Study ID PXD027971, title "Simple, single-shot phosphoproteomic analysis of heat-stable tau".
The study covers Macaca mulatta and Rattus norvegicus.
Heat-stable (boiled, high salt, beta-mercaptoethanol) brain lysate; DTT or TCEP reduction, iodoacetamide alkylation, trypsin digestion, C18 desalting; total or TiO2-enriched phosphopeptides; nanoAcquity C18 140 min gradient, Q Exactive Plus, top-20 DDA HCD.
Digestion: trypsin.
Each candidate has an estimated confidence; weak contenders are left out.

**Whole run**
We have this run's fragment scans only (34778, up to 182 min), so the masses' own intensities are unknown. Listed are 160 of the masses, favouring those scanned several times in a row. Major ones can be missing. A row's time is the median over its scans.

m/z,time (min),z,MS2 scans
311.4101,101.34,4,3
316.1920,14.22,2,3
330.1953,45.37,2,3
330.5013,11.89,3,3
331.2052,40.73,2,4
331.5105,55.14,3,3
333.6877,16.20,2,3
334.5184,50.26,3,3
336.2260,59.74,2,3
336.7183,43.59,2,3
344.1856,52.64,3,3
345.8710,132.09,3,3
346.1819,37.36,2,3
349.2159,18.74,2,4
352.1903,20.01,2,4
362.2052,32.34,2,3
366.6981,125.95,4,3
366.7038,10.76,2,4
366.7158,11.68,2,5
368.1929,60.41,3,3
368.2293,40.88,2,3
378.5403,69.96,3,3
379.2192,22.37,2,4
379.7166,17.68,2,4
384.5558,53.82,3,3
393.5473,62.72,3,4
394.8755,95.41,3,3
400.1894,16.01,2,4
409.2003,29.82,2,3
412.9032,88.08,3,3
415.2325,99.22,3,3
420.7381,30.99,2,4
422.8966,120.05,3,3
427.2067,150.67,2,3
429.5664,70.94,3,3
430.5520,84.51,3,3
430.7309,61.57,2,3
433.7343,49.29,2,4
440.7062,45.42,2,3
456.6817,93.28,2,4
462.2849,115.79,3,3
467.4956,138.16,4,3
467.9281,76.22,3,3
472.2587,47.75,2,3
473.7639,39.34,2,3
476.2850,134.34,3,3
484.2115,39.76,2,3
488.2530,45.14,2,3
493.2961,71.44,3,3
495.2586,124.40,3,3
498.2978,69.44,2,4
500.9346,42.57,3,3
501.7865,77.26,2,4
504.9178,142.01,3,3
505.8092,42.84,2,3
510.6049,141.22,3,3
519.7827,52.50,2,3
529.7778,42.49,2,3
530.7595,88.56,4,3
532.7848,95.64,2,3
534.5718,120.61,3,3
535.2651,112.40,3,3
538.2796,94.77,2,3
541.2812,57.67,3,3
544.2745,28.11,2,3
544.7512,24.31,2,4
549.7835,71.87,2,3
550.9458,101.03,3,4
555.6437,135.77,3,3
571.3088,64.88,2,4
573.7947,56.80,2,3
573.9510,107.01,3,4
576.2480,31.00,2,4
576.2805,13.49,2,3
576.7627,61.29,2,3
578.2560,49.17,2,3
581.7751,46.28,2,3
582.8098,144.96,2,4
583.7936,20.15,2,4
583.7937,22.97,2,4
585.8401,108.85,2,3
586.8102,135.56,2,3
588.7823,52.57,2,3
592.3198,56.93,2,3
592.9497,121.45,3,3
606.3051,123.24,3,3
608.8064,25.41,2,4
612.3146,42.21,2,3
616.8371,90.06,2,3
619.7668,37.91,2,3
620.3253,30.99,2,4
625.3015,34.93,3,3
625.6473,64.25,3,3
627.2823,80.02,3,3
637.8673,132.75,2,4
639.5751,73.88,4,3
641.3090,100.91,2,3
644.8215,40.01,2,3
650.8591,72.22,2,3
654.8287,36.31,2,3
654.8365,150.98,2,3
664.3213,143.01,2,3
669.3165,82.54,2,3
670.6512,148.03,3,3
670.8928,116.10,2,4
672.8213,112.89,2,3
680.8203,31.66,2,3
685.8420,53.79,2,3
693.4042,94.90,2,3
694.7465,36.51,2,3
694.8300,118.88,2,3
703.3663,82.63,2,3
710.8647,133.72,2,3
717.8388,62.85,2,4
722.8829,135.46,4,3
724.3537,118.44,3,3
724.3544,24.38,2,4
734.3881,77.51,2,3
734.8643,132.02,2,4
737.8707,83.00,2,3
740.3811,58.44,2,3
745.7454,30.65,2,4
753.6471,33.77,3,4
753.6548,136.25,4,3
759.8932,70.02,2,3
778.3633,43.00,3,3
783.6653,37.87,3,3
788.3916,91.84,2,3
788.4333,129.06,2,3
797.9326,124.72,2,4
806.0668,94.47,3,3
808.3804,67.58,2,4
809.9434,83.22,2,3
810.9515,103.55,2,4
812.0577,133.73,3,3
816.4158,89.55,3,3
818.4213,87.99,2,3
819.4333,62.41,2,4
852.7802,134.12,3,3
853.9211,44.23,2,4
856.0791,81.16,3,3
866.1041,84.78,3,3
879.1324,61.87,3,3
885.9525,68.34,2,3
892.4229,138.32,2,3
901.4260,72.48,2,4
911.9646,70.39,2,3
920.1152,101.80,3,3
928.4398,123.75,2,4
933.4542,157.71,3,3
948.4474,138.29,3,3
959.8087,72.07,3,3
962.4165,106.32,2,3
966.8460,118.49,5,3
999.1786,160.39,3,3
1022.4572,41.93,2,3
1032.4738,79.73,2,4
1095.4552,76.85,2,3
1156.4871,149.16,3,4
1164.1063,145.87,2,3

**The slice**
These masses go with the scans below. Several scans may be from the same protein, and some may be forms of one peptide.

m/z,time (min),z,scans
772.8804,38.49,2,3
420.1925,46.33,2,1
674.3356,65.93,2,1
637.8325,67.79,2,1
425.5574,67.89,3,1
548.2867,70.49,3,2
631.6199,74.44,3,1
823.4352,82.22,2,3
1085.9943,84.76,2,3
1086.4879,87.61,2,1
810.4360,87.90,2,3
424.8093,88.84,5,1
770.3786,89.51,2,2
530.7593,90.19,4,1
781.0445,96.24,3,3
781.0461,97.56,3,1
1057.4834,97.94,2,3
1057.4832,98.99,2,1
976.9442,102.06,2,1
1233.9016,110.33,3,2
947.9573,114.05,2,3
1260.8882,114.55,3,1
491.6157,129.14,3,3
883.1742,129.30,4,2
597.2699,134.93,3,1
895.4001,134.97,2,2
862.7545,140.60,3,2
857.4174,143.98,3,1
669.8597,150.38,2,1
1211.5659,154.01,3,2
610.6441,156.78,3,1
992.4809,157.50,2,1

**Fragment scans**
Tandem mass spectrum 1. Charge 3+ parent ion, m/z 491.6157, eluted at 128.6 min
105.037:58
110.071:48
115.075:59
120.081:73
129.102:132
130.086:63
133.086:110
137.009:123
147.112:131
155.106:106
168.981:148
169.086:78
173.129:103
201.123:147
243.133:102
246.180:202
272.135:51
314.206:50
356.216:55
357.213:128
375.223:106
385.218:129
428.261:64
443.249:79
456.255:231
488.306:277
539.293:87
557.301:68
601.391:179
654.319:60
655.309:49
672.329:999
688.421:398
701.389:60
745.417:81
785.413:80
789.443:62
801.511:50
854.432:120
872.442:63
Shortlist:
* RDLATDLSLIEVK - 99%
Labelled peaks: b6 672.329, y6 688.421, y4 488.306, b4 456.255, y2 246.180, y5 601.391, internal-LS 201.123, y1-H2O 129.102, y1 147.112, b3 385.218, y3-H2O 357.213, b8-H2O 854.432, y3 375.223, internal-LS-CO 173.129, internal-IE 243.133, b5-H2O 539.293, b7 785.413, internal-SLIE 443.249, b5 557.301, a4 428.261, y1-NH3 130.086, b8 872.442, b6-H2O 654.319, internal-LIE 356.216, b2 272.135, internal-LSL 314.206, y7 801.511

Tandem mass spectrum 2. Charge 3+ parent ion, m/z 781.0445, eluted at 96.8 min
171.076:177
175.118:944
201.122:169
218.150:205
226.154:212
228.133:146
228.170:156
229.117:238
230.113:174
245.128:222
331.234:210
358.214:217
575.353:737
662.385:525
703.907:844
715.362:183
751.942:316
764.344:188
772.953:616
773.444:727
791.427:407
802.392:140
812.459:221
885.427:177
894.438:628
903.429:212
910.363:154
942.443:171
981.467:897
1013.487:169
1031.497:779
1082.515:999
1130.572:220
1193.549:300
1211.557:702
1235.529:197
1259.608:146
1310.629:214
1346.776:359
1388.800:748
Shortlist:
* VKATGEESTQVETSCESPFLAK - 99%
Labelled peaks: y10 1082.515, y9 981.467, b10 1031.497, y5 575.353, y11 1211.557, y8 894.438, y6 662.385, y7 791.427, y11-H2O 1193.549, internal-VE 229.117, internal-PF 245.128, b11 1130.572, internal-PFL 358.214, y12 1310.629, y3 331.234, y2 218.150, b7 715.362, b9-H2O 885.427, internal-TQ 230.113, y2-NH3 201.122, b10-H2O 1013.487, b2 228.170, internal-QV 228.133, b12 1259.608, b8 802.392

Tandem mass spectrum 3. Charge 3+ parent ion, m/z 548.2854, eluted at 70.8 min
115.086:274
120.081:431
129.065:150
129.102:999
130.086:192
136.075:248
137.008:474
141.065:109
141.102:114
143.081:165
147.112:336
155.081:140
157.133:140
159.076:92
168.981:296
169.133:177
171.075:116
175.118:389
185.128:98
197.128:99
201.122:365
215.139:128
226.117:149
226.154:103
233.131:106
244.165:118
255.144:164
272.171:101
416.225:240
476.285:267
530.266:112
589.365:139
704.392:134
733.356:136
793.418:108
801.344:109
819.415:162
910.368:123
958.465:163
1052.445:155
Shortlist:
* DLHSKN(deam)KDDLTLSR - 75%
Labelled peaks: y1 175.118, a2 201.122, y4 476.285, y7 819.415, y5 589.365, y6 704.392

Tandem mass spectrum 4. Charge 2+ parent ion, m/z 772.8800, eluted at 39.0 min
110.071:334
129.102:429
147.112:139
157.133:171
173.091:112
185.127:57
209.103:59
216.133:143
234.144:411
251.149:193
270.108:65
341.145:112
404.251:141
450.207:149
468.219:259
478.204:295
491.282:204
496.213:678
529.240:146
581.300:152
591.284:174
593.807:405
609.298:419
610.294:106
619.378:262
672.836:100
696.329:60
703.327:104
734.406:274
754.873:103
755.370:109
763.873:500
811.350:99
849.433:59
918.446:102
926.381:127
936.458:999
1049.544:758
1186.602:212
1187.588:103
Shortlist:
* EASAHISDDKSGLSK - 99%
Labelled peaks: y9 936.458, y10 1049.544, b5 496.213, precursor-H2O 2+ 763.873, y1-H2O 129.102, b6 609.298, y2 234.144, y11 2+ 593.807, imm(H) 110.071, b5-H2O 478.204, y7 734.406, y6 619.378, a5 468.219, y11 1186.602, y5 491.282, internal-HI 251.149, b6-H2O 591.284, a6 581.300, y2-H2O 216.133, y4 404.251, y1 147.112, b9 926.381, a2 173.091, b4-H2O 341.145, y9-H2O 918.446, y13 2+ 672.836, b8 811.350, b3-H2O 270.108, b7 696.329, internal-AH 209.103, y8 849.433

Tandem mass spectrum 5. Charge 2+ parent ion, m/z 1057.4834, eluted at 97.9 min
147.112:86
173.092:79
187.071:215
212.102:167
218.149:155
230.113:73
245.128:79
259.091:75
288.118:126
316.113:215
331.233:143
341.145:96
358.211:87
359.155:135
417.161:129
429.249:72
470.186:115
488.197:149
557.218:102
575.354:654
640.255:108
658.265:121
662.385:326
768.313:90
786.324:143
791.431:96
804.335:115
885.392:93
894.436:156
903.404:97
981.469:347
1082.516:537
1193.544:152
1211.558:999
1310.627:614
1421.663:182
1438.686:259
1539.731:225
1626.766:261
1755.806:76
Against scan 2, the neutral mass is about 227.16 Da lighter. The peaks in common include that scan's y5, y6, y7, y8, y9, y10, y11 and y12. Shifted by that mass: that scan's b7 to 488.197 (b5 here), b10 to 804.335 (b8 here), b11 to 903.404 (b9 here).
Shortlist:
* ATGEESTQVETSCESPFLAK - 99%
Labelled peaks: y11 1211.558, y5 575.354, y12 1310.627, y10 1082.516, y9 981.469, y6 662.385, y15 1626.766, y13 1438.686, y14 1539.731, internal-GE 187.071, internal-GEE 316.113, y13-NH3 1421.663, b3-H2O 212.102, y8 894.436, y2 218.149, y11-H2O 1193.544, b5 488.197, y3 331.233, b8-H2O 786.324, b4 359.155, internal-TGEE 417.161, internal-TGE 288.118, b7-H2O 658.265, b5-H2O 470.186, b8 804.335, b6-H2O 557.218, b9 903.404, b4-H2O 341.145, y7 791.431, b9-H2O 885.392, internal-PFL 358.211, y1 147.112, b2 173.092, internal-PF 245.128, y16 1755.806, internal-EE 259.091, b3 230.113, internal-PFLA 429.249

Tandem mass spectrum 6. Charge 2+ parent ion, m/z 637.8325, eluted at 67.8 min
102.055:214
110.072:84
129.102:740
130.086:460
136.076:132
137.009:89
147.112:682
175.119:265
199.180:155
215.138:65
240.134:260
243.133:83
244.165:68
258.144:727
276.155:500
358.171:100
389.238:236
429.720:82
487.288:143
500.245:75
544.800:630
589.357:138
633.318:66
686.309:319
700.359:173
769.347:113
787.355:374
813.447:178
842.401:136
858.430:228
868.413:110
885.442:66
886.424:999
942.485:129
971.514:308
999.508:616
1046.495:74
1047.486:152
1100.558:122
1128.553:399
Shortlist:
* AN(deam)DRLDTVIEK - 98%
Labelled peaks: b8 886.424, y1-H2O 129.102, y2-H2O 258.144, y1 147.112, y9 2+ 544.800, b9 999.508, y2 276.155, y1-NH3 130.086, b10 1128.553, b7 787.355, b6 686.309, a9 971.514, y3 389.238, a8 858.430, imm(E) 102.055, y8 2+ 487.288, y5 589.357, a10 1100.558, b7-H2O 769.347, b8-H2O 868.413, internal-IE 243.133, internal-N(deam)DRL 500.245, internal-IE-CO 215.138

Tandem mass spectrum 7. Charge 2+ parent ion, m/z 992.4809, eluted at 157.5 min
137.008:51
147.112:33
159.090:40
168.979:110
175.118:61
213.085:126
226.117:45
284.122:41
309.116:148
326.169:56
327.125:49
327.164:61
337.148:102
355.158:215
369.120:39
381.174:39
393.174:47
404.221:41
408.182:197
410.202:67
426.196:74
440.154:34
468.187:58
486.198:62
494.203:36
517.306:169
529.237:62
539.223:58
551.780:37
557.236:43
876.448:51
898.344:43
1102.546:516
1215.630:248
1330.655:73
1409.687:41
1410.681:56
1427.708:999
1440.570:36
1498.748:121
Shortlist:
* N(-nh3)GTVMAPDLPEMLDLAGTR - 70%
Labelled peaks: y13 1427.708, y10 1102.546, y11 1215.630, b4 355.158, y5 517.306, internal-PD 213.085, y14 1498.748, b4-H2O 337.148, y12 1330.655, a6 529.237, b5 486.198, a4 327.164, y1 175.118, b5-H2O 468.187, b6-H2O 539.223, internal-PDL 326.169, y13-NH3 1410.681, y8 876.448, b6 557.236, y4 404.221, internal-APD 284.122, y13-H2O 1409.687, y10 2+ 551.780

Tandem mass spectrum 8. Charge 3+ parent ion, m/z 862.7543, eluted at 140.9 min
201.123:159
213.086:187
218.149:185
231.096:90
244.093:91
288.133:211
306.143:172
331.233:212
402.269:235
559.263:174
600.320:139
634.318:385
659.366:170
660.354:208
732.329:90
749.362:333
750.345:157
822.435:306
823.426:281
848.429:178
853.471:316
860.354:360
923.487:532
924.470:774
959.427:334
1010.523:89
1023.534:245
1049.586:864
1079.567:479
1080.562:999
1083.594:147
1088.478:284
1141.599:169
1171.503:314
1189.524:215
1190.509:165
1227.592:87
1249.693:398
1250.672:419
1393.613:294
Shortlist:
* KTEEAGDEVETFGLGVTYEQ(deam)ALAK - 90%
Labelled peaks: y10 1080.562, y8 924.470, y12 1250.672, b8 860.354, b9 959.427, b11-H2O 1171.503, b13 1393.613, b10 1088.478, y7 823.426, y9 1023.534, y4 402.269, b11 1189.524, y3 331.233, internal-TFG-H2O 288.133, y6 660.354, internal-TE-H2O 213.086, y2 218.149, b5 559.263, internal-TFG 306.143, y2-NH3 201.123, internal-AGD 244.093, internal-TE 231.096

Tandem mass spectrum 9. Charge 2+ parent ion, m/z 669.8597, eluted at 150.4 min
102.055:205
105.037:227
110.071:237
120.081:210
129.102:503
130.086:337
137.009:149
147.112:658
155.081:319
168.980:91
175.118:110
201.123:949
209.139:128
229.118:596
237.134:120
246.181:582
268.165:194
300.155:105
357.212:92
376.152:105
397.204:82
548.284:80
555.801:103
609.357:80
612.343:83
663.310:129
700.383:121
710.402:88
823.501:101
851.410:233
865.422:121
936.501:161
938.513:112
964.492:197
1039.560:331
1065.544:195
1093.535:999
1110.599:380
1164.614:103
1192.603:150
Shortlist: unidentified

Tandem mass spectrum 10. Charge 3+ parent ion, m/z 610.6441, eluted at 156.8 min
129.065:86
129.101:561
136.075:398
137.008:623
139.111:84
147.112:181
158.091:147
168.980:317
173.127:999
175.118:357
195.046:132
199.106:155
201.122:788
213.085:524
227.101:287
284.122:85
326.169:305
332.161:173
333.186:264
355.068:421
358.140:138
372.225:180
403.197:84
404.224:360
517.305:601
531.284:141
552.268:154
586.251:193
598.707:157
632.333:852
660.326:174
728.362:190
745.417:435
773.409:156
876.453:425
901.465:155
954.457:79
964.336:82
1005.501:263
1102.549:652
Shortlist:
* TVMAPDLPEMLDLAGTR - 99%
Labelled peaks: a2 173.127, y6 632.333, b2 201.122, y10 1102.549, y5 517.305, internal-PD 213.085, y7 745.417, y8 876.453, y4 404.224, y1 175.118, internal-PDL 326.169, internal-PE 227.101, y3 333.186, y9 1005.501, internal-PEMLD 586.251, b7 728.362, b3 332.161, internal-PE-CO 199.106, y1-NH3 158.091, internal-PEM 358.140, internal-AG 129.065, internal-APD 284.122, b4 403.197, b9 954.457

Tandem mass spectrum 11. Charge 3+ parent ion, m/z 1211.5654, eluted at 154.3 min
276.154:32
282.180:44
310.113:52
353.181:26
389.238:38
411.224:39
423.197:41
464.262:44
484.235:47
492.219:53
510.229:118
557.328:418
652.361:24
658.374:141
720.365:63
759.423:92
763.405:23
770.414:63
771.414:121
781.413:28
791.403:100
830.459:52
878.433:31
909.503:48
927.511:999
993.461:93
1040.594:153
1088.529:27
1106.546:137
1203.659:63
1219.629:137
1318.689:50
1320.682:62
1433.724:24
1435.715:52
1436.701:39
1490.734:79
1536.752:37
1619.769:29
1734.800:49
Shortlist:
* GHDLSPLASDILTN(deam)TSGSMDEGDDYLPATTPALEK - 98%
Labelled peaks: y9 927.511, y5 557.328, y10 1040.594, y6 658.374, b12 1219.629, b11 1106.546, b5 510.229, b8 791.403, b10 993.461, y7 759.423, y14 1490.734, b7 720.365, y11 1203.659, b13 1320.682, b5-H2O 492.219, y8 830.459, b3 310.113, b14 1435.715, y12 1318.689, y16 1734.800, y9-H2O 909.503, internal-PLASD 484.235, internal-PLA 282.180, y9 2+ 464.262, b4 423.197, internal-PALE 411.224, y3 389.238, b15 1536.752, y2 276.154, b9 878.433, y15 1619.769, b11-H2O 1088.529, y13 1433.724, a8 763.405

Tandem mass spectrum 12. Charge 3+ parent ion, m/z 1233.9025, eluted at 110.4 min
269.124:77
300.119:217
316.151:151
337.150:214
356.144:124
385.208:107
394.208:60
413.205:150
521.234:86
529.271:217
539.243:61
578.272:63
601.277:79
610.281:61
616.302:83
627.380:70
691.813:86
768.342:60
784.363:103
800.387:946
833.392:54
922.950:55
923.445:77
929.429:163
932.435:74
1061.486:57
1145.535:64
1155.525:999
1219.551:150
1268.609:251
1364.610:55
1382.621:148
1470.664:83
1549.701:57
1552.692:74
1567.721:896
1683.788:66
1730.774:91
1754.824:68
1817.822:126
Shortlist:
* EPQPSPPAQETGYSTLAQSYPSDLPEEPSSPQER - 99%
Labelled peaks: y10 1155.525, y7 800.387, y14 1567.721, y11 1268.609, y4 529.271, internal-PSD 300.119, b3-H2O 337.150, y8 929.429, internal-SDL 316.151, internal-PSDL 413.205, b12 1219.551, b13 1382.621, y16 1817.822, internal-PEE 356.144, y14 2+ 784.363, y15 1730.774, b5-H2O 521.234, y5 616.302, y13 1470.664, b9 932.435, b15-H2O 1552.692, b17 1754.824, b16 1683.788, y10 2+ 578.272, b5 539.243, internal-PPAQ 394.208, b10 1061.486, y14-H2O 1549.701, b13-H2O 1364.610

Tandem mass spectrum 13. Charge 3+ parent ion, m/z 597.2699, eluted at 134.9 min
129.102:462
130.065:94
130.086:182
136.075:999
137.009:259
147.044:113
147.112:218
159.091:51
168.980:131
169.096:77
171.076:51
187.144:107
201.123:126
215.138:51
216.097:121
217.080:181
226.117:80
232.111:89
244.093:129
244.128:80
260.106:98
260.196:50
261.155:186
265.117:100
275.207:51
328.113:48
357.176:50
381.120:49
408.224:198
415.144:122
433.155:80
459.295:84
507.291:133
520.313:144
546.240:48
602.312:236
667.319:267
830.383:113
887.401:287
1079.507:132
Shortlist:
* TDSQ(deam)LEDLGYC(cam)VFNK - 95%
Labelled peaks: imm(Y) 136.075, y1-H2O 129.102, y7 887.401, y5 667.319, y1 147.112, y3 408.224, y2 261.155, y1-NH3 130.086, b2 217.080, y4 507.291, b4-H2O 415.144, y6 830.383, internal-C(cam)V 260.106, internal-C(cam)V-CO 232.111, b4 433.155, y2-NH3 244.128, internal-GYC(cam) 381.120, b5 546.240

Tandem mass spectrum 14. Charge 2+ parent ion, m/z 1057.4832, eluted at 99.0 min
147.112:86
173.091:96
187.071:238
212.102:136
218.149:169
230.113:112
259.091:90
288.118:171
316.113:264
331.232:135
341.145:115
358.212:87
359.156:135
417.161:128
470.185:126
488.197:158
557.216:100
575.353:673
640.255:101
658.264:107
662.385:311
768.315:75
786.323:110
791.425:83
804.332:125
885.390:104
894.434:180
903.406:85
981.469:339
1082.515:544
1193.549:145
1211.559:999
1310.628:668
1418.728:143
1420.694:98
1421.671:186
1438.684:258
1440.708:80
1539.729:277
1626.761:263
Same precursor as scan 5. Recurring here: that scan's y8, y9, y10, y11, y12, y13, y14 and y15.
Shortlist:
* ATGEESTQVETSCESPFLAK - 99%
Labelled peaks: y11 1211.559, y5 575.353, y12 1310.628, y10 1082.515, y9 981.469, y6 662.385, y14 1539.729, internal-GEE 316.113, y15 1626.761, y13 1438.684, internal-GE 187.071, y8 894.434, internal-TGE 288.118, y2 218.149, b5 488.197, y11-H2O 1193.549, b3-H2O 212.102, b4 359.156, y3 331.232, internal-TGEE 417.161, b5-H2O 470.185, b8 804.332, b4-H2O 341.145, b3 230.113, b8-H2O 786.323, b7-H2O 658.264, b9-H2O 885.390, b6-H2O 557.216, b2 173.091, internal-EE 259.091, internal-PFL 358.212, y1 147.112, b9 903.406, y7 791.425

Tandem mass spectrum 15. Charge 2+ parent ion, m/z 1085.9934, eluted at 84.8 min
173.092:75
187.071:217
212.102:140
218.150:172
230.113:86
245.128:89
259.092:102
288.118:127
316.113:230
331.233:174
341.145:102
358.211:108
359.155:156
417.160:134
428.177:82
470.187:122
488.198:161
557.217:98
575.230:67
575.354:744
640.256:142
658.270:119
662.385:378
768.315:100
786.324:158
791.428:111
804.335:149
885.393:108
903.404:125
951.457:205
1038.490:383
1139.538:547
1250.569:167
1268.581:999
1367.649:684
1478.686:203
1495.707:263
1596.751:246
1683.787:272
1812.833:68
Relative to scan 5, the neutral mass is about 57.02 Da heavier. Shared peaks include scan 5's b5, b8, b9, y2, y3, y5, y6 and y7. Moved by the same mass: that scan's y8 to 951.457, y9 to 1038.490, y10 to 1139.538, y11 to 1268.581, y12 to 1367.649.
Shortlist:
* ATGEESTQVETSC(cam)ESPFLAK - 99%
Labelled peaks: y11 1268.581, y5 575.354, y12 1367.649, y10 1139.538, y9 1038.490, y6 662.385, y15 1683.787, y13 1495.707, y14 1596.751, internal-GEE 316.113, internal-GE 187.071, y8 951.457, y13-NH3 1478.686, y3 331.233, y2 218.150, y11-H2O 1250.569, b5 488.198, b8-H2O 786.324, b4 359.155, b8 804.335, b3-H2O 212.102, internal-TGEE 417.160, internal-TGE 288.118, b9 903.404, b5-H2O 470.187, b7-H2O 658.270, y7 791.428, internal-PFL 358.211, b9-H2O 885.393, b4-H2O 341.145, internal-EE 259.092, b6-H2O 557.217, internal-PF 245.128, b3 230.113, b2 173.092, y16 1812.833, b6 575.230

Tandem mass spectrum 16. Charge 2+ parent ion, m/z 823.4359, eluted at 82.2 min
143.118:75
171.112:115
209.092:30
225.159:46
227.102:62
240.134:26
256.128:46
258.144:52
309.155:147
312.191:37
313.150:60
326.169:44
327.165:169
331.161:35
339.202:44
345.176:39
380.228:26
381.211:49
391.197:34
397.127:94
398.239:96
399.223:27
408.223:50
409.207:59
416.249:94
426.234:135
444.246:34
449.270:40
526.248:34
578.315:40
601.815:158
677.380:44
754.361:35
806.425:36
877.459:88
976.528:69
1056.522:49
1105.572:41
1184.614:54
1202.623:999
Shortlist:
* GLSSVPEVAEVESSKK - 99%
Labelled peaks: y11 1202.623, b4-H2O 327.165, y11 2+ 601.815, b5-H2O 426.234, b2 171.112, a5 416.249, y8 877.459, a2 143.118, y9 976.528, internal-PE 227.102, y11-H2O 1184.614, b3 258.144, internal-VPE 326.169, y6 677.380, y10 1105.572, y4 449.270, y5 578.315, b4 345.176, y7 806.425, internal-PEVAE 526.248, b5 444.246, internal-PE-H2O 209.092, internal-VAEV 399.223, b3-H2O 240.134

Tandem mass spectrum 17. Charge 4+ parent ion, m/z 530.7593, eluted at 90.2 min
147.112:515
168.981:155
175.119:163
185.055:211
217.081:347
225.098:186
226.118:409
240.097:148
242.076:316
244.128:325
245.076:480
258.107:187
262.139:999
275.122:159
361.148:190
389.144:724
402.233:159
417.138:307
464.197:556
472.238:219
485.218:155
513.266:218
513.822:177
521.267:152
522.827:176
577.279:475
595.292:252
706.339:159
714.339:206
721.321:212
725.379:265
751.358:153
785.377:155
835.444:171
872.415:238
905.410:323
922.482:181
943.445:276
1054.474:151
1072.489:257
Shortlist:
* VKDEFSVDKEASAHISDDK - 99%
Labelled peaks: y2 262.139, y4 464.197, y1 147.112, internal-DE 245.076, y5 577.279, internal-DE-CO 217.081, y2-H2O 244.128, y9 943.445, y10 1072.489, y8 872.415, b4 472.238, y6 714.339, b6 706.339, y7 785.377, y14 2+ 751.358, y10-H2O 1054.474

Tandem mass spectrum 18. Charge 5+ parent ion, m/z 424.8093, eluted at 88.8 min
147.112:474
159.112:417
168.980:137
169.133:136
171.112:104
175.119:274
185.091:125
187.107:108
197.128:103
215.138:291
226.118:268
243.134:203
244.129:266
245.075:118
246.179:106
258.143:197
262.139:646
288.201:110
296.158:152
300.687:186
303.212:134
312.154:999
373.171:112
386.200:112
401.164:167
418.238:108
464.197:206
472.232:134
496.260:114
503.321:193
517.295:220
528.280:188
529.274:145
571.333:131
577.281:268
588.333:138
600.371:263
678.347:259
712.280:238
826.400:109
Same neutral mass as scan 17, in a different charge state. Shared peaks include that scan's y1, y2, y4 and y5.
Shortlist:
* VKDEFSVDKEASAHISDDK - 90%
Labelled peaks: y2 262.139, y1 147.112, y5 577.281, y2-H2O 244.129, y4 464.197, internal-KDE 373.171

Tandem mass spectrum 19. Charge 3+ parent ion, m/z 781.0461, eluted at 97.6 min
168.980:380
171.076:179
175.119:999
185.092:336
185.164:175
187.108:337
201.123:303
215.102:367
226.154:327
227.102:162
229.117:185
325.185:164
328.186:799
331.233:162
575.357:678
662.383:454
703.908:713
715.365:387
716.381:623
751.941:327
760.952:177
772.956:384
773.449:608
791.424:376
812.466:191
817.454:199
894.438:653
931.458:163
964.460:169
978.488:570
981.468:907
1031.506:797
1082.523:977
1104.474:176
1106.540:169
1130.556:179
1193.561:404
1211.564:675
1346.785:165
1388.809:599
Same precursor as scan 2. The peaks in common include scan 2's y3, y5, y6, y7, y8, y9, y10 and y11.
Shortlist:
* VKATGEESTQVETSCESPFLAK - 90%
Labelled peaks: y10 1082.523, y9 981.468, b10 1031.506, y5 575.357, y11 1211.564, y8 894.438, y6 662.383, y11-H2O 1193.561, b7 715.365, y7 791.424, internal-SP 185.092, y2-NH3 201.123, internal-VE 229.117, b11 1130.556, y9-NH3 964.460, y3 331.233

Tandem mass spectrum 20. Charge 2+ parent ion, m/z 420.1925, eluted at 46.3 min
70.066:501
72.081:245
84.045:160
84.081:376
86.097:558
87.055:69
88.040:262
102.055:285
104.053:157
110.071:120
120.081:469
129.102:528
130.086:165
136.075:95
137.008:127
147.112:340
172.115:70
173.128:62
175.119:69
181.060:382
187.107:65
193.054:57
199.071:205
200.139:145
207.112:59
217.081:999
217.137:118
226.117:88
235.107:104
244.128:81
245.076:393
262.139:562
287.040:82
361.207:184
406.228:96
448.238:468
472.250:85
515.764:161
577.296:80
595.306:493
Shortlist:
* DEFSVDK - 99%
Labelled peaks: a2 217.081, y2 262.139, y1-H2O 129.102, y5 595.306, imm(F) 120.081, y4 448.238, b2 245.076, imm(K-NH3) 84.081, y1 147.112, imm(E) 102.055, a1 88.040, imm(V) 72.081, y3 361.207, y1-NH3 130.086, imm(E-H2O) 84.045, internal-FS 235.107, y2-H2O 244.128, y5-H2O 577.296, internal-SV 187.107, internal-FS-CO 207.112

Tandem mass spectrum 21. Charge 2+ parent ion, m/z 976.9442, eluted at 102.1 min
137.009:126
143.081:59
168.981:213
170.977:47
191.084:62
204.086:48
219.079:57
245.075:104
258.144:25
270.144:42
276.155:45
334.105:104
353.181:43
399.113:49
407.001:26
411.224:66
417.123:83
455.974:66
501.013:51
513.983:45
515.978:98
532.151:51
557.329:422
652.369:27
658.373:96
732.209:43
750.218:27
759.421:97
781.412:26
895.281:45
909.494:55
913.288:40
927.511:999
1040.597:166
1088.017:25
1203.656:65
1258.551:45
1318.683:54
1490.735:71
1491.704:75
Relative to scan 11, this peptide measures about 1679.80 Da lighter. The peaks in common include scan 11's y5, y6, y7, y9, y10, y11, y12 and y14.
Shortlist:
* SMDEGDDYLPATTPALEK - 99%
Labelled peaks: y9 927.511, y5 557.329, y10 1040.597, b3 334.105, internal-DE 245.075, y7 759.421, y6 658.373, internal-DEGD 417.123, y14 1490.735, internal-PALE 411.224, y11 1203.656, a2 191.084, b2 219.079, y9-H2O 909.494, y12 1318.683, b8-H2O 895.281, y2 276.155, b7-H2O 732.209, internal-PAT 270.144, b8 913.288, b7 750.218, y2-H2O 258.144

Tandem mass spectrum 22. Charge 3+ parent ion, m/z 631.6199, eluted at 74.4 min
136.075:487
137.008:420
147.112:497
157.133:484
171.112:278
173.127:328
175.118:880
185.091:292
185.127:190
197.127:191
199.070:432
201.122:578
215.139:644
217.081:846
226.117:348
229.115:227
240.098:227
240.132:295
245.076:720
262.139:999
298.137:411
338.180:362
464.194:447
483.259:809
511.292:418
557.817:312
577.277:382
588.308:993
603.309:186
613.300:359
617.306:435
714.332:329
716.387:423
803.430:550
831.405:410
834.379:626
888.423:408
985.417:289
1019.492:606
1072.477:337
Compared with scan 17, this peptide measures about 227.17 Da lighter. The peaks in common include scan 17's y1, y2, y4, y5, y6 and y10. Shifted by that mass: scan 17's b4 to 245.076 (b2 here).
Shortlist:
* DEFSVDKEASAHISDDK - 90%
Labelled peaks: y2 262.139, a2 217.081, b2 245.076, y1 147.112, y4 464.194, y5 577.277, internal-HIS 338.180, y10 1072.477, y6 714.332

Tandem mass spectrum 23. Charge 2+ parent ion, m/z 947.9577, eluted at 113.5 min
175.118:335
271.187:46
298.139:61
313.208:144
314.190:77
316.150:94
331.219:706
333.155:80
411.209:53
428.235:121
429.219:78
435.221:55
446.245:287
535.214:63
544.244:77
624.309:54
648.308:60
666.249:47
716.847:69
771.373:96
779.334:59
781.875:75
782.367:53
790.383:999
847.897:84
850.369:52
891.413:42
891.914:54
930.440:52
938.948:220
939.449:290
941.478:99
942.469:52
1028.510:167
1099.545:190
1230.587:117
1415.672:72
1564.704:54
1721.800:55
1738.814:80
Shortlist:
* ISDFGQMASGLNIDDRR - 99%
Labelled peaks: y14 2+ 790.383, y2 331.219, y1 175.118, precursor-NH3 2+ 939.449, y3 446.245, precursor-H2O 2+ 938.948, y10-NH3 1099.545, y9-NH3 1028.510, y2-H2O 313.208, y3-H2O 428.235, y11-NH3 1230.587, y8-NH3 941.478, y6-NH3 771.373, b3 316.150, y15 2+ 847.897, internal-FGQ 333.155, y3-NH3 429.219, y2-NH3 314.190, y4-NH3 544.244, y14-NH3 2+ 781.875, y13-NH3 1415.672, y13 2+ 716.847, b3-H2O 298.139, b7 779.334, y11 2+ 624.309, b15 1564.704, y16 2+ iso1 891.914, b8 850.369, y16 2+ 891.413

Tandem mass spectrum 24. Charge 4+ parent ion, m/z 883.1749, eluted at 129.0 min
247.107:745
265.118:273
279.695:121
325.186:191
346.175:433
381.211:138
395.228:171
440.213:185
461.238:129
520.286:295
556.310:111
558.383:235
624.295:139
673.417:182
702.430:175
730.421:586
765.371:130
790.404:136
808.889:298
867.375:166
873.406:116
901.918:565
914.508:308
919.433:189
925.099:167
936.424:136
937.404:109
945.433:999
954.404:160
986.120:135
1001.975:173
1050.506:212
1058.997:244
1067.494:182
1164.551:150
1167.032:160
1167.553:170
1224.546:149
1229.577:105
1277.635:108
Shortlist:
* YTVPLPSPVQDSENLSGESGSFYEGTDDKVRR - 90%
Labelled peaks: y17 2+ 945.433, b2-H2O 247.107, y16 2+ 901.918, b3-H2O 346.175, y14 2+ 808.889, b2 265.118, y19 2+ 1058.997, y4 558.383, internal-PVQ 325.186, internal-PVQD 440.213, y18 2+ 1001.975, internal-PLPS 395.228, y21 2+ 1167.032, y22 2+ 1224.546, internal-PSPVQD 624.295, internal-PSPV 381.211, y17-H2O 2+ 936.424, y27 3+ 986.120, y13 2+ 765.371, b4 461.238, y4 2+ 279.695, y15 2+ 873.406, b5-H2O 556.310

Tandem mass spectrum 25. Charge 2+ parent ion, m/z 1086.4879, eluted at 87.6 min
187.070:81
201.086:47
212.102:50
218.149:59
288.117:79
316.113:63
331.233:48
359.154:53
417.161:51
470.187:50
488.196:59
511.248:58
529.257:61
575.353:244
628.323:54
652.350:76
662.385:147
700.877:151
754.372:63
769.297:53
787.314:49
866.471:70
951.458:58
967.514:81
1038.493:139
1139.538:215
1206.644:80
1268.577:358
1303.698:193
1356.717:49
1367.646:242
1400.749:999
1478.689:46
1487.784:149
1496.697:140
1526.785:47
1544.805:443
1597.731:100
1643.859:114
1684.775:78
Relative to scan 15, this peptide measures about 0.99 Da heavier. Recurring here: scan 15's y3, y5, y6, y8, y9, y10, y11 and y12. Moved by the same mass: scan 15's y13 to 1496.697, y14 to 1597.731, y15 to 1684.775.
Shortlist:
* ATGEESTQ(deam)VETSC(cam)ESPFLAK - 99%
Labelled peaks: y11 1268.577, y5 575.353, y12 1367.646, y10 1139.538, y6 662.385, y13 1496.697, y9 1038.493, y14 1597.731, internal-GE 187.070, internal-TGE 288.117, y15 1684.775, internal-GEE 316.113, y2 218.149, b5 488.196, y8 951.458, b4 359.154, internal-TGEE 417.161, b3-H2O 212.102, b5-H2O 470.187, b8-H2O 787.314, y3 331.233, y13-H2O 1478.689

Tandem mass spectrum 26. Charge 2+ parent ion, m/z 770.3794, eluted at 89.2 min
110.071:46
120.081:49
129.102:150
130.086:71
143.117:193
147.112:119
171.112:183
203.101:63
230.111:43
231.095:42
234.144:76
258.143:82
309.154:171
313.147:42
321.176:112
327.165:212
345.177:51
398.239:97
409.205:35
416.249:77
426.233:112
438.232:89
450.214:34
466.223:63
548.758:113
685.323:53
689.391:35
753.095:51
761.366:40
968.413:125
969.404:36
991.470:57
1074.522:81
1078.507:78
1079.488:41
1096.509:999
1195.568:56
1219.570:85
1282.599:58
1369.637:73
Compared with scan 16, this peptide measures about 106.11 Da lighter. Recurring here: scan 16's b2, b3 and b4. Shifted by that mass, divided by the ion's charge: that scan's y11 to 1096.509 (y10 here), y11 2+ to 548.758 (y10 2+ here).
Shortlist:
* GLSSVPEVAEVESSK and a sodium ion in place of a proton (+21.982 Da), position not fixed by the fragments - 90%
Labelled peaks: y10 1096.509, b4-H2O 327.165, a2 143.117, b2 171.112, y1-H2O 129.102, y1 147.112, y10 2+ 548.758, y3 321.176, b5-H2O 426.233, b12 1219.570, b3 258.143, y10-H2O 1078.507, y2 234.144, y13 1369.637, y1-NH3 130.086, y12 1282.599, b10 991.470, y11 1195.568, y13 2+ 685.323, b4 345.177, y10-NH3 1079.488, precursor-H2O 2+ 761.366, y4 450.214

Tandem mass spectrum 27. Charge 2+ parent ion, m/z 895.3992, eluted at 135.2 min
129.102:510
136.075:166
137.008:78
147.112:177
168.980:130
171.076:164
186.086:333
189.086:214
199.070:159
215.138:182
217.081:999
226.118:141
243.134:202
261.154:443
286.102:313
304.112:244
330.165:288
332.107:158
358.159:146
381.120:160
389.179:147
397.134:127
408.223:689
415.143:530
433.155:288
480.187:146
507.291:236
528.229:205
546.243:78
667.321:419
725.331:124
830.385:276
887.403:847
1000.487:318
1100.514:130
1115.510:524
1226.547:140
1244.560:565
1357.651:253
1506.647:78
Same neutral mass as scan 13, in a different charge state and at about the same time. The peaks in common include that scan's b5, y1, y2, y3, y4, y5, y6 and y7.
Shortlist:
* TDSQ(deam)LEDLGYC(cam)VFNK - 99%
Labelled peaks: b2 217.081, y7 887.403, y3 408.223, y10 1244.560, b4-H2O 415.143, y9 1115.510, y1-H2O 129.102, y2 261.154, y5 667.321, y8 1000.487, b3-H2O 286.102, internal-SQ(deam)L 330.165, b4 433.155, y6 830.385, y11 1357.651, b3 304.112, y4 507.291, a2 189.086, b5-H2O 528.229, internal-Q(deam)L 243.134, internal-Q(deam)L-CO 215.138, y1 147.112, imm(Y) 136.075, internal-GYC(cam) 381.120, b2-H2O 199.070, internal-DSQ(deam) 332.107, internal-LED 358.159, internal-GYC(cam)V 480.187, y10-H2O 1226.547, b5 546.243

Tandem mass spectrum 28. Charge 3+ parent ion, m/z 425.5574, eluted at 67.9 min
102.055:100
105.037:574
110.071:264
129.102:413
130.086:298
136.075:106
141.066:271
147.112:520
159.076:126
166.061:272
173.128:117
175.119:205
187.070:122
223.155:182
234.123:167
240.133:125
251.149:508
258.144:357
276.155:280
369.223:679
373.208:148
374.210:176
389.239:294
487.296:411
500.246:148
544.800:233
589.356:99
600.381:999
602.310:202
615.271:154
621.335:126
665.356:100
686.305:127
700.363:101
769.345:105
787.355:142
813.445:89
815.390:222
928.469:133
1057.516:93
Same neutral mass as scan 6, at another charge and at about the same time. Shared peaks include that scan's b6, b7, y1, y2, y3, y5 and y9 2+.
Shortlist:
* AN(deam)DRLDTVIEK - 99%
Labelled peaks: y1 147.112, y1-H2O 129.102, y2-H2O 258.144, y1-NH3 130.086, y3 389.239, y2 276.155, y9 2+ 544.800, y10 2+ 602.310, internal-N(deam)DRL 500.246, b7 787.355, b6 686.305, a2 159.076, b2 187.070, b7-H2O 769.345, imm(E) 102.055, y5 589.356

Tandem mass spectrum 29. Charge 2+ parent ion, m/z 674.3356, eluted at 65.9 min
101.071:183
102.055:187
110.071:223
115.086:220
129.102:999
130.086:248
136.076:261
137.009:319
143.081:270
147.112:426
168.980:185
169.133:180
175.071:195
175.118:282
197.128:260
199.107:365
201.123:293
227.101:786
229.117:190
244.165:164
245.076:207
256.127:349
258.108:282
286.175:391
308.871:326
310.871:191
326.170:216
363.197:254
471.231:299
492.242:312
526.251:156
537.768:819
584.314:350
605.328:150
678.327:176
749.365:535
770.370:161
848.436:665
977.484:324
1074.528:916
Shortlist:
* SSVPEVAEVESSK - 99%
Labelled peaks: y1-H2O 129.102, y10 1074.528, y10 2+ 537.768, y8 848.436, y7 749.365, y1 147.112, b3-H2O 256.127, y9 977.484, y1-NH3 130.086, internal-VPE 326.170, b2 175.071, imm(E) 102.055, y6 678.327, internal-PEVAE 526.251

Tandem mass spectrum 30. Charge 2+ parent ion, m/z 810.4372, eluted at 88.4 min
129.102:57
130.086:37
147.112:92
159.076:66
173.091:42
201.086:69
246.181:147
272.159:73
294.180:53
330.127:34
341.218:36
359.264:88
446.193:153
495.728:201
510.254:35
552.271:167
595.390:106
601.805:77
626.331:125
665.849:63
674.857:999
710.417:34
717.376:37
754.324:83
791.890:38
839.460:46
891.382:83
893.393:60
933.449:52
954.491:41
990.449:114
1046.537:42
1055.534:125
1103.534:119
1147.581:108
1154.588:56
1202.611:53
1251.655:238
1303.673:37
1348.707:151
Shortlist:
* TGLPPVTDEN(deam)HVIVK - 99%
Labelled peaks: y12 2+ 674.857, y11 1251.655, y12 1348.707, y2 246.181, y11 2+ 626.331, y9 1055.534, y5 595.390, y1 147.112, y3 359.264, b3 272.159, b2 159.076, y12-H2O 2+ 665.849, y1-H2O 129.102, internal-PPV 294.180, y7 839.460, y8 954.491, y1-NH3 130.086, internal-PPVTD 510.254, y6 710.417

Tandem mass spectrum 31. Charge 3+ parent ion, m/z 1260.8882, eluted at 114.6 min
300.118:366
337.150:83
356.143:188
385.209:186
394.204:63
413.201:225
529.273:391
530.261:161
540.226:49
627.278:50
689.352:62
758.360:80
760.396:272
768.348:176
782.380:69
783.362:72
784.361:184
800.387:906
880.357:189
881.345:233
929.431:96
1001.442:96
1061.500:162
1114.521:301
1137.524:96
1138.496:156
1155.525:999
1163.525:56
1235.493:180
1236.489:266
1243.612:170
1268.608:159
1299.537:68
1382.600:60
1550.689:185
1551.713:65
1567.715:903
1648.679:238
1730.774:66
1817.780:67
Shortlist:
* EPQPS(ph)PPAQETGYSTLAQSYPSDLPEEPSSPQER isolated at M+1 - 20%
* EPQPSPPAQETGYS(ph)TLAQSYPSDLPEEPSSPQER isolated at M+1 - 10%
* EPQPSPPAQETGY(ph)STLAQSYPSDLPEEPSSPQER isolated at M+1 - 5%
* EPQPSPPAQETGYSTLAQS(ph)YPSDLPEEPSSPQER isolated at M+1 - 5%
Labelled peaks, assuming the first: y10 1155.525, y7 800.387, y14 1567.715, y4 529.273, internal-PSD 300.118, internal-PSDL 413.201, internal-PEE 356.143, y14-NH3 1550.689, y14 2+ 784.361, y11 1268.608, y10-NH3 1138.496, y8 929.431, y10-H2O 1137.524, b3-H2O 337.150, y7-NH3 783.362, y7-H2O 782.380, b12 1299.537, b17-NH3 1817.780, y15 1730.774, internal-PPAQ 394.204, internal-PEEPS 540.226

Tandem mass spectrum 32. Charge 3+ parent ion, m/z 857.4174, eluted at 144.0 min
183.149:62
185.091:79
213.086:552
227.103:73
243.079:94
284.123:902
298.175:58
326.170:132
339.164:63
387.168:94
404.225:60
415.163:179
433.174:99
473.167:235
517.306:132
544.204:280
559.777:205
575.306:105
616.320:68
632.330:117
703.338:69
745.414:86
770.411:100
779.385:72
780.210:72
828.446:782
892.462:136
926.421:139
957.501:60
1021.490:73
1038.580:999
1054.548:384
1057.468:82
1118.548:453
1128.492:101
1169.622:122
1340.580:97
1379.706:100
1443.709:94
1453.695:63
Compared with scan 10, this peptide measures about 740.32 Da heavier. Shared peaks include that scan's y4, y5, y6 and y7.
Shortlist:
* DFYKNGTVMAPDLPEM(ox)LDLAGTR - 90%
Labelled peaks: y10 1118.548, y10-CH4SO 1054.548, y10 2+ 559.777, y8 892.462, y5 517.306, y6 632.330, y13-CH4SO 1379.706, y13 1443.709, y7 745.414, y9 1021.490, y11 2+ 616.320, y4 404.225, y9-CH4SO 957.501

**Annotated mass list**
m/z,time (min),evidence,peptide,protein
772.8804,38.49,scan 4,EASAHISDDKSGLSK,Microtubule-associated protein (G7N8T0)
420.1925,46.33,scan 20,DEFSVDK,Microtubule-associated protein (G7N8T0)
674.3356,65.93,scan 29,SSVPEVAEVESSK,Microtubule-associated protein (G7N8T0)
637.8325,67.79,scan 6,AN(deam)DRLDTVIEK,Microtubule-associated protein (G7N8T0)
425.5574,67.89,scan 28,AN(deam)DRLDTVIEK,Microtubule-associated protein (G7N8T0)
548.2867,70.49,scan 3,DLHSKN(deam)KDDLTLSR (uncertain),"Microtubule-associated protein (G7N8T0), if the peptide is right"
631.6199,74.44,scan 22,DEFSVDKEASAHISDDK,Microtubule-associated protein (G7N8T0)
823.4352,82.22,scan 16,GLSSVPEVAEVESSKK,Microtubule-associated protein (G7N8T0)
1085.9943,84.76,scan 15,ATGEESTQVETSC(cam)ESPFLAK,Microtubule-associated protein (G7N8T0)
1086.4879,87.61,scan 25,ATGEESTQ(deam)VETSC(cam)ESPFLAK,Microtubule-associated protein (G7N8T0)
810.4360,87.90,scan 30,TGLPPVTDEN(deam)HVIVK,Microtubule-associated protein (G7N8T0)
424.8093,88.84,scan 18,VKDEFSVDKEASAHISDDK,Microtubule-associated protein (G7N8T0)
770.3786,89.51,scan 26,GLSSVPEVAEVESSK + a sodium ion in place of a proton (+21.982 Da) (site open),Microtubule-associated protein (G7N8T0)
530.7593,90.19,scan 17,VKDEFSVDKEASAHISDDK,Microtubule-associated protein (G7N8T0)
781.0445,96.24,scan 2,VKATGEESTQVETSCESPFLAK,Microtubule-associated protein (G7N8T0)
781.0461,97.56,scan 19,VKATGEESTQVETSCESPFLAK,Microtubule-associated protein (G7N8T0)
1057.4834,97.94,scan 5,ATGEESTQVETSCESPFLAK,Microtubule-associated protein (G7N8T0)
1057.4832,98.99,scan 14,ATGEESTQVETSCESPFLAK,Microtubule-associated protein (G7N8T0)
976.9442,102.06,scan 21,SMDEGDDYLPATTPALEK,Microtubule-associated protein (G7N8T0)
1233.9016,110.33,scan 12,EPQPSPPAQETGYSTLAQSYPSDLPEEPSSPQER,Microtubule-associated protein (G7N8T0)
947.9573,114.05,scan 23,ISDFGQMASGLNIDDRR,Microtubule-associated protein (G7N8T0)
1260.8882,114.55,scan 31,EPQPS(ph)PPAQETGYSTLAQSYPSDLPEEPSSPQER isolated at M+1 (only a guess),"Microtubule-associated protein (G7N8T0), if the peptide is right"
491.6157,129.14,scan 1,RDLATDLSLIEVK,Microtubule-associated protein (G7N8T0)
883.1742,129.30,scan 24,YTVPLPSPVQDSENLSGESGSFYEGTDDKVRR,Microtubule-associated protein (G7N8T0)
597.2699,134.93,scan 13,TDSQ(deam)LEDLGYC(cam)VFNK,Microtubule-associated protein (G7N8T0)
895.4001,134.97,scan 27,TDSQ(deam)LEDLGYC(cam)VFNK,Microtubule-associated protein (G7N8T0)
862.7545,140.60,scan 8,KTEEAGDEVETFGLGVTYEQ(deam)ALAK,Microtubule-associated protein (G7N8T0)
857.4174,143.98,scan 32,DFYKNGTVMAPDLPEM(ox)LDLAGTR,Microtubule-associated protein (G7N8T0)
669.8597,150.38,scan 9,no label,-
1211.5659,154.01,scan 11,GHDLSPLASDILTN(deam)TSGSMDEGDDYLPATTPALEK,Microtubule-associated protein (G7N8T0)
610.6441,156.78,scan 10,TVMAPDLPEMLDLAGTR,Microtubule-associated protein (G7N8T0)
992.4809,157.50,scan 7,N(-nh3)GTVMAPDLPEMLDLAGTR (uncertain),"Microtubule-associated protein (G7N8T0), if the peptide is right"

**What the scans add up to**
- Scans 1, 2, 4, 5, 6, 8, 10, 11, 12, 13, 14, 15, 16, 17, 18, 19, 20, 21, 22, 23, 24, 25, 26, 27, 28, 29, 30 and 32: 21 peptides of Microtubule-associated protein (EGK_04746, G7N8T0). These scans cover residues 625-658, 721-755, 772-816, 845-918, 925-948, 956-966, 979-1002, 1018-1033 and 1050-1066 of its 1827 residues. Scans 3, 7 and 31 may belong here too.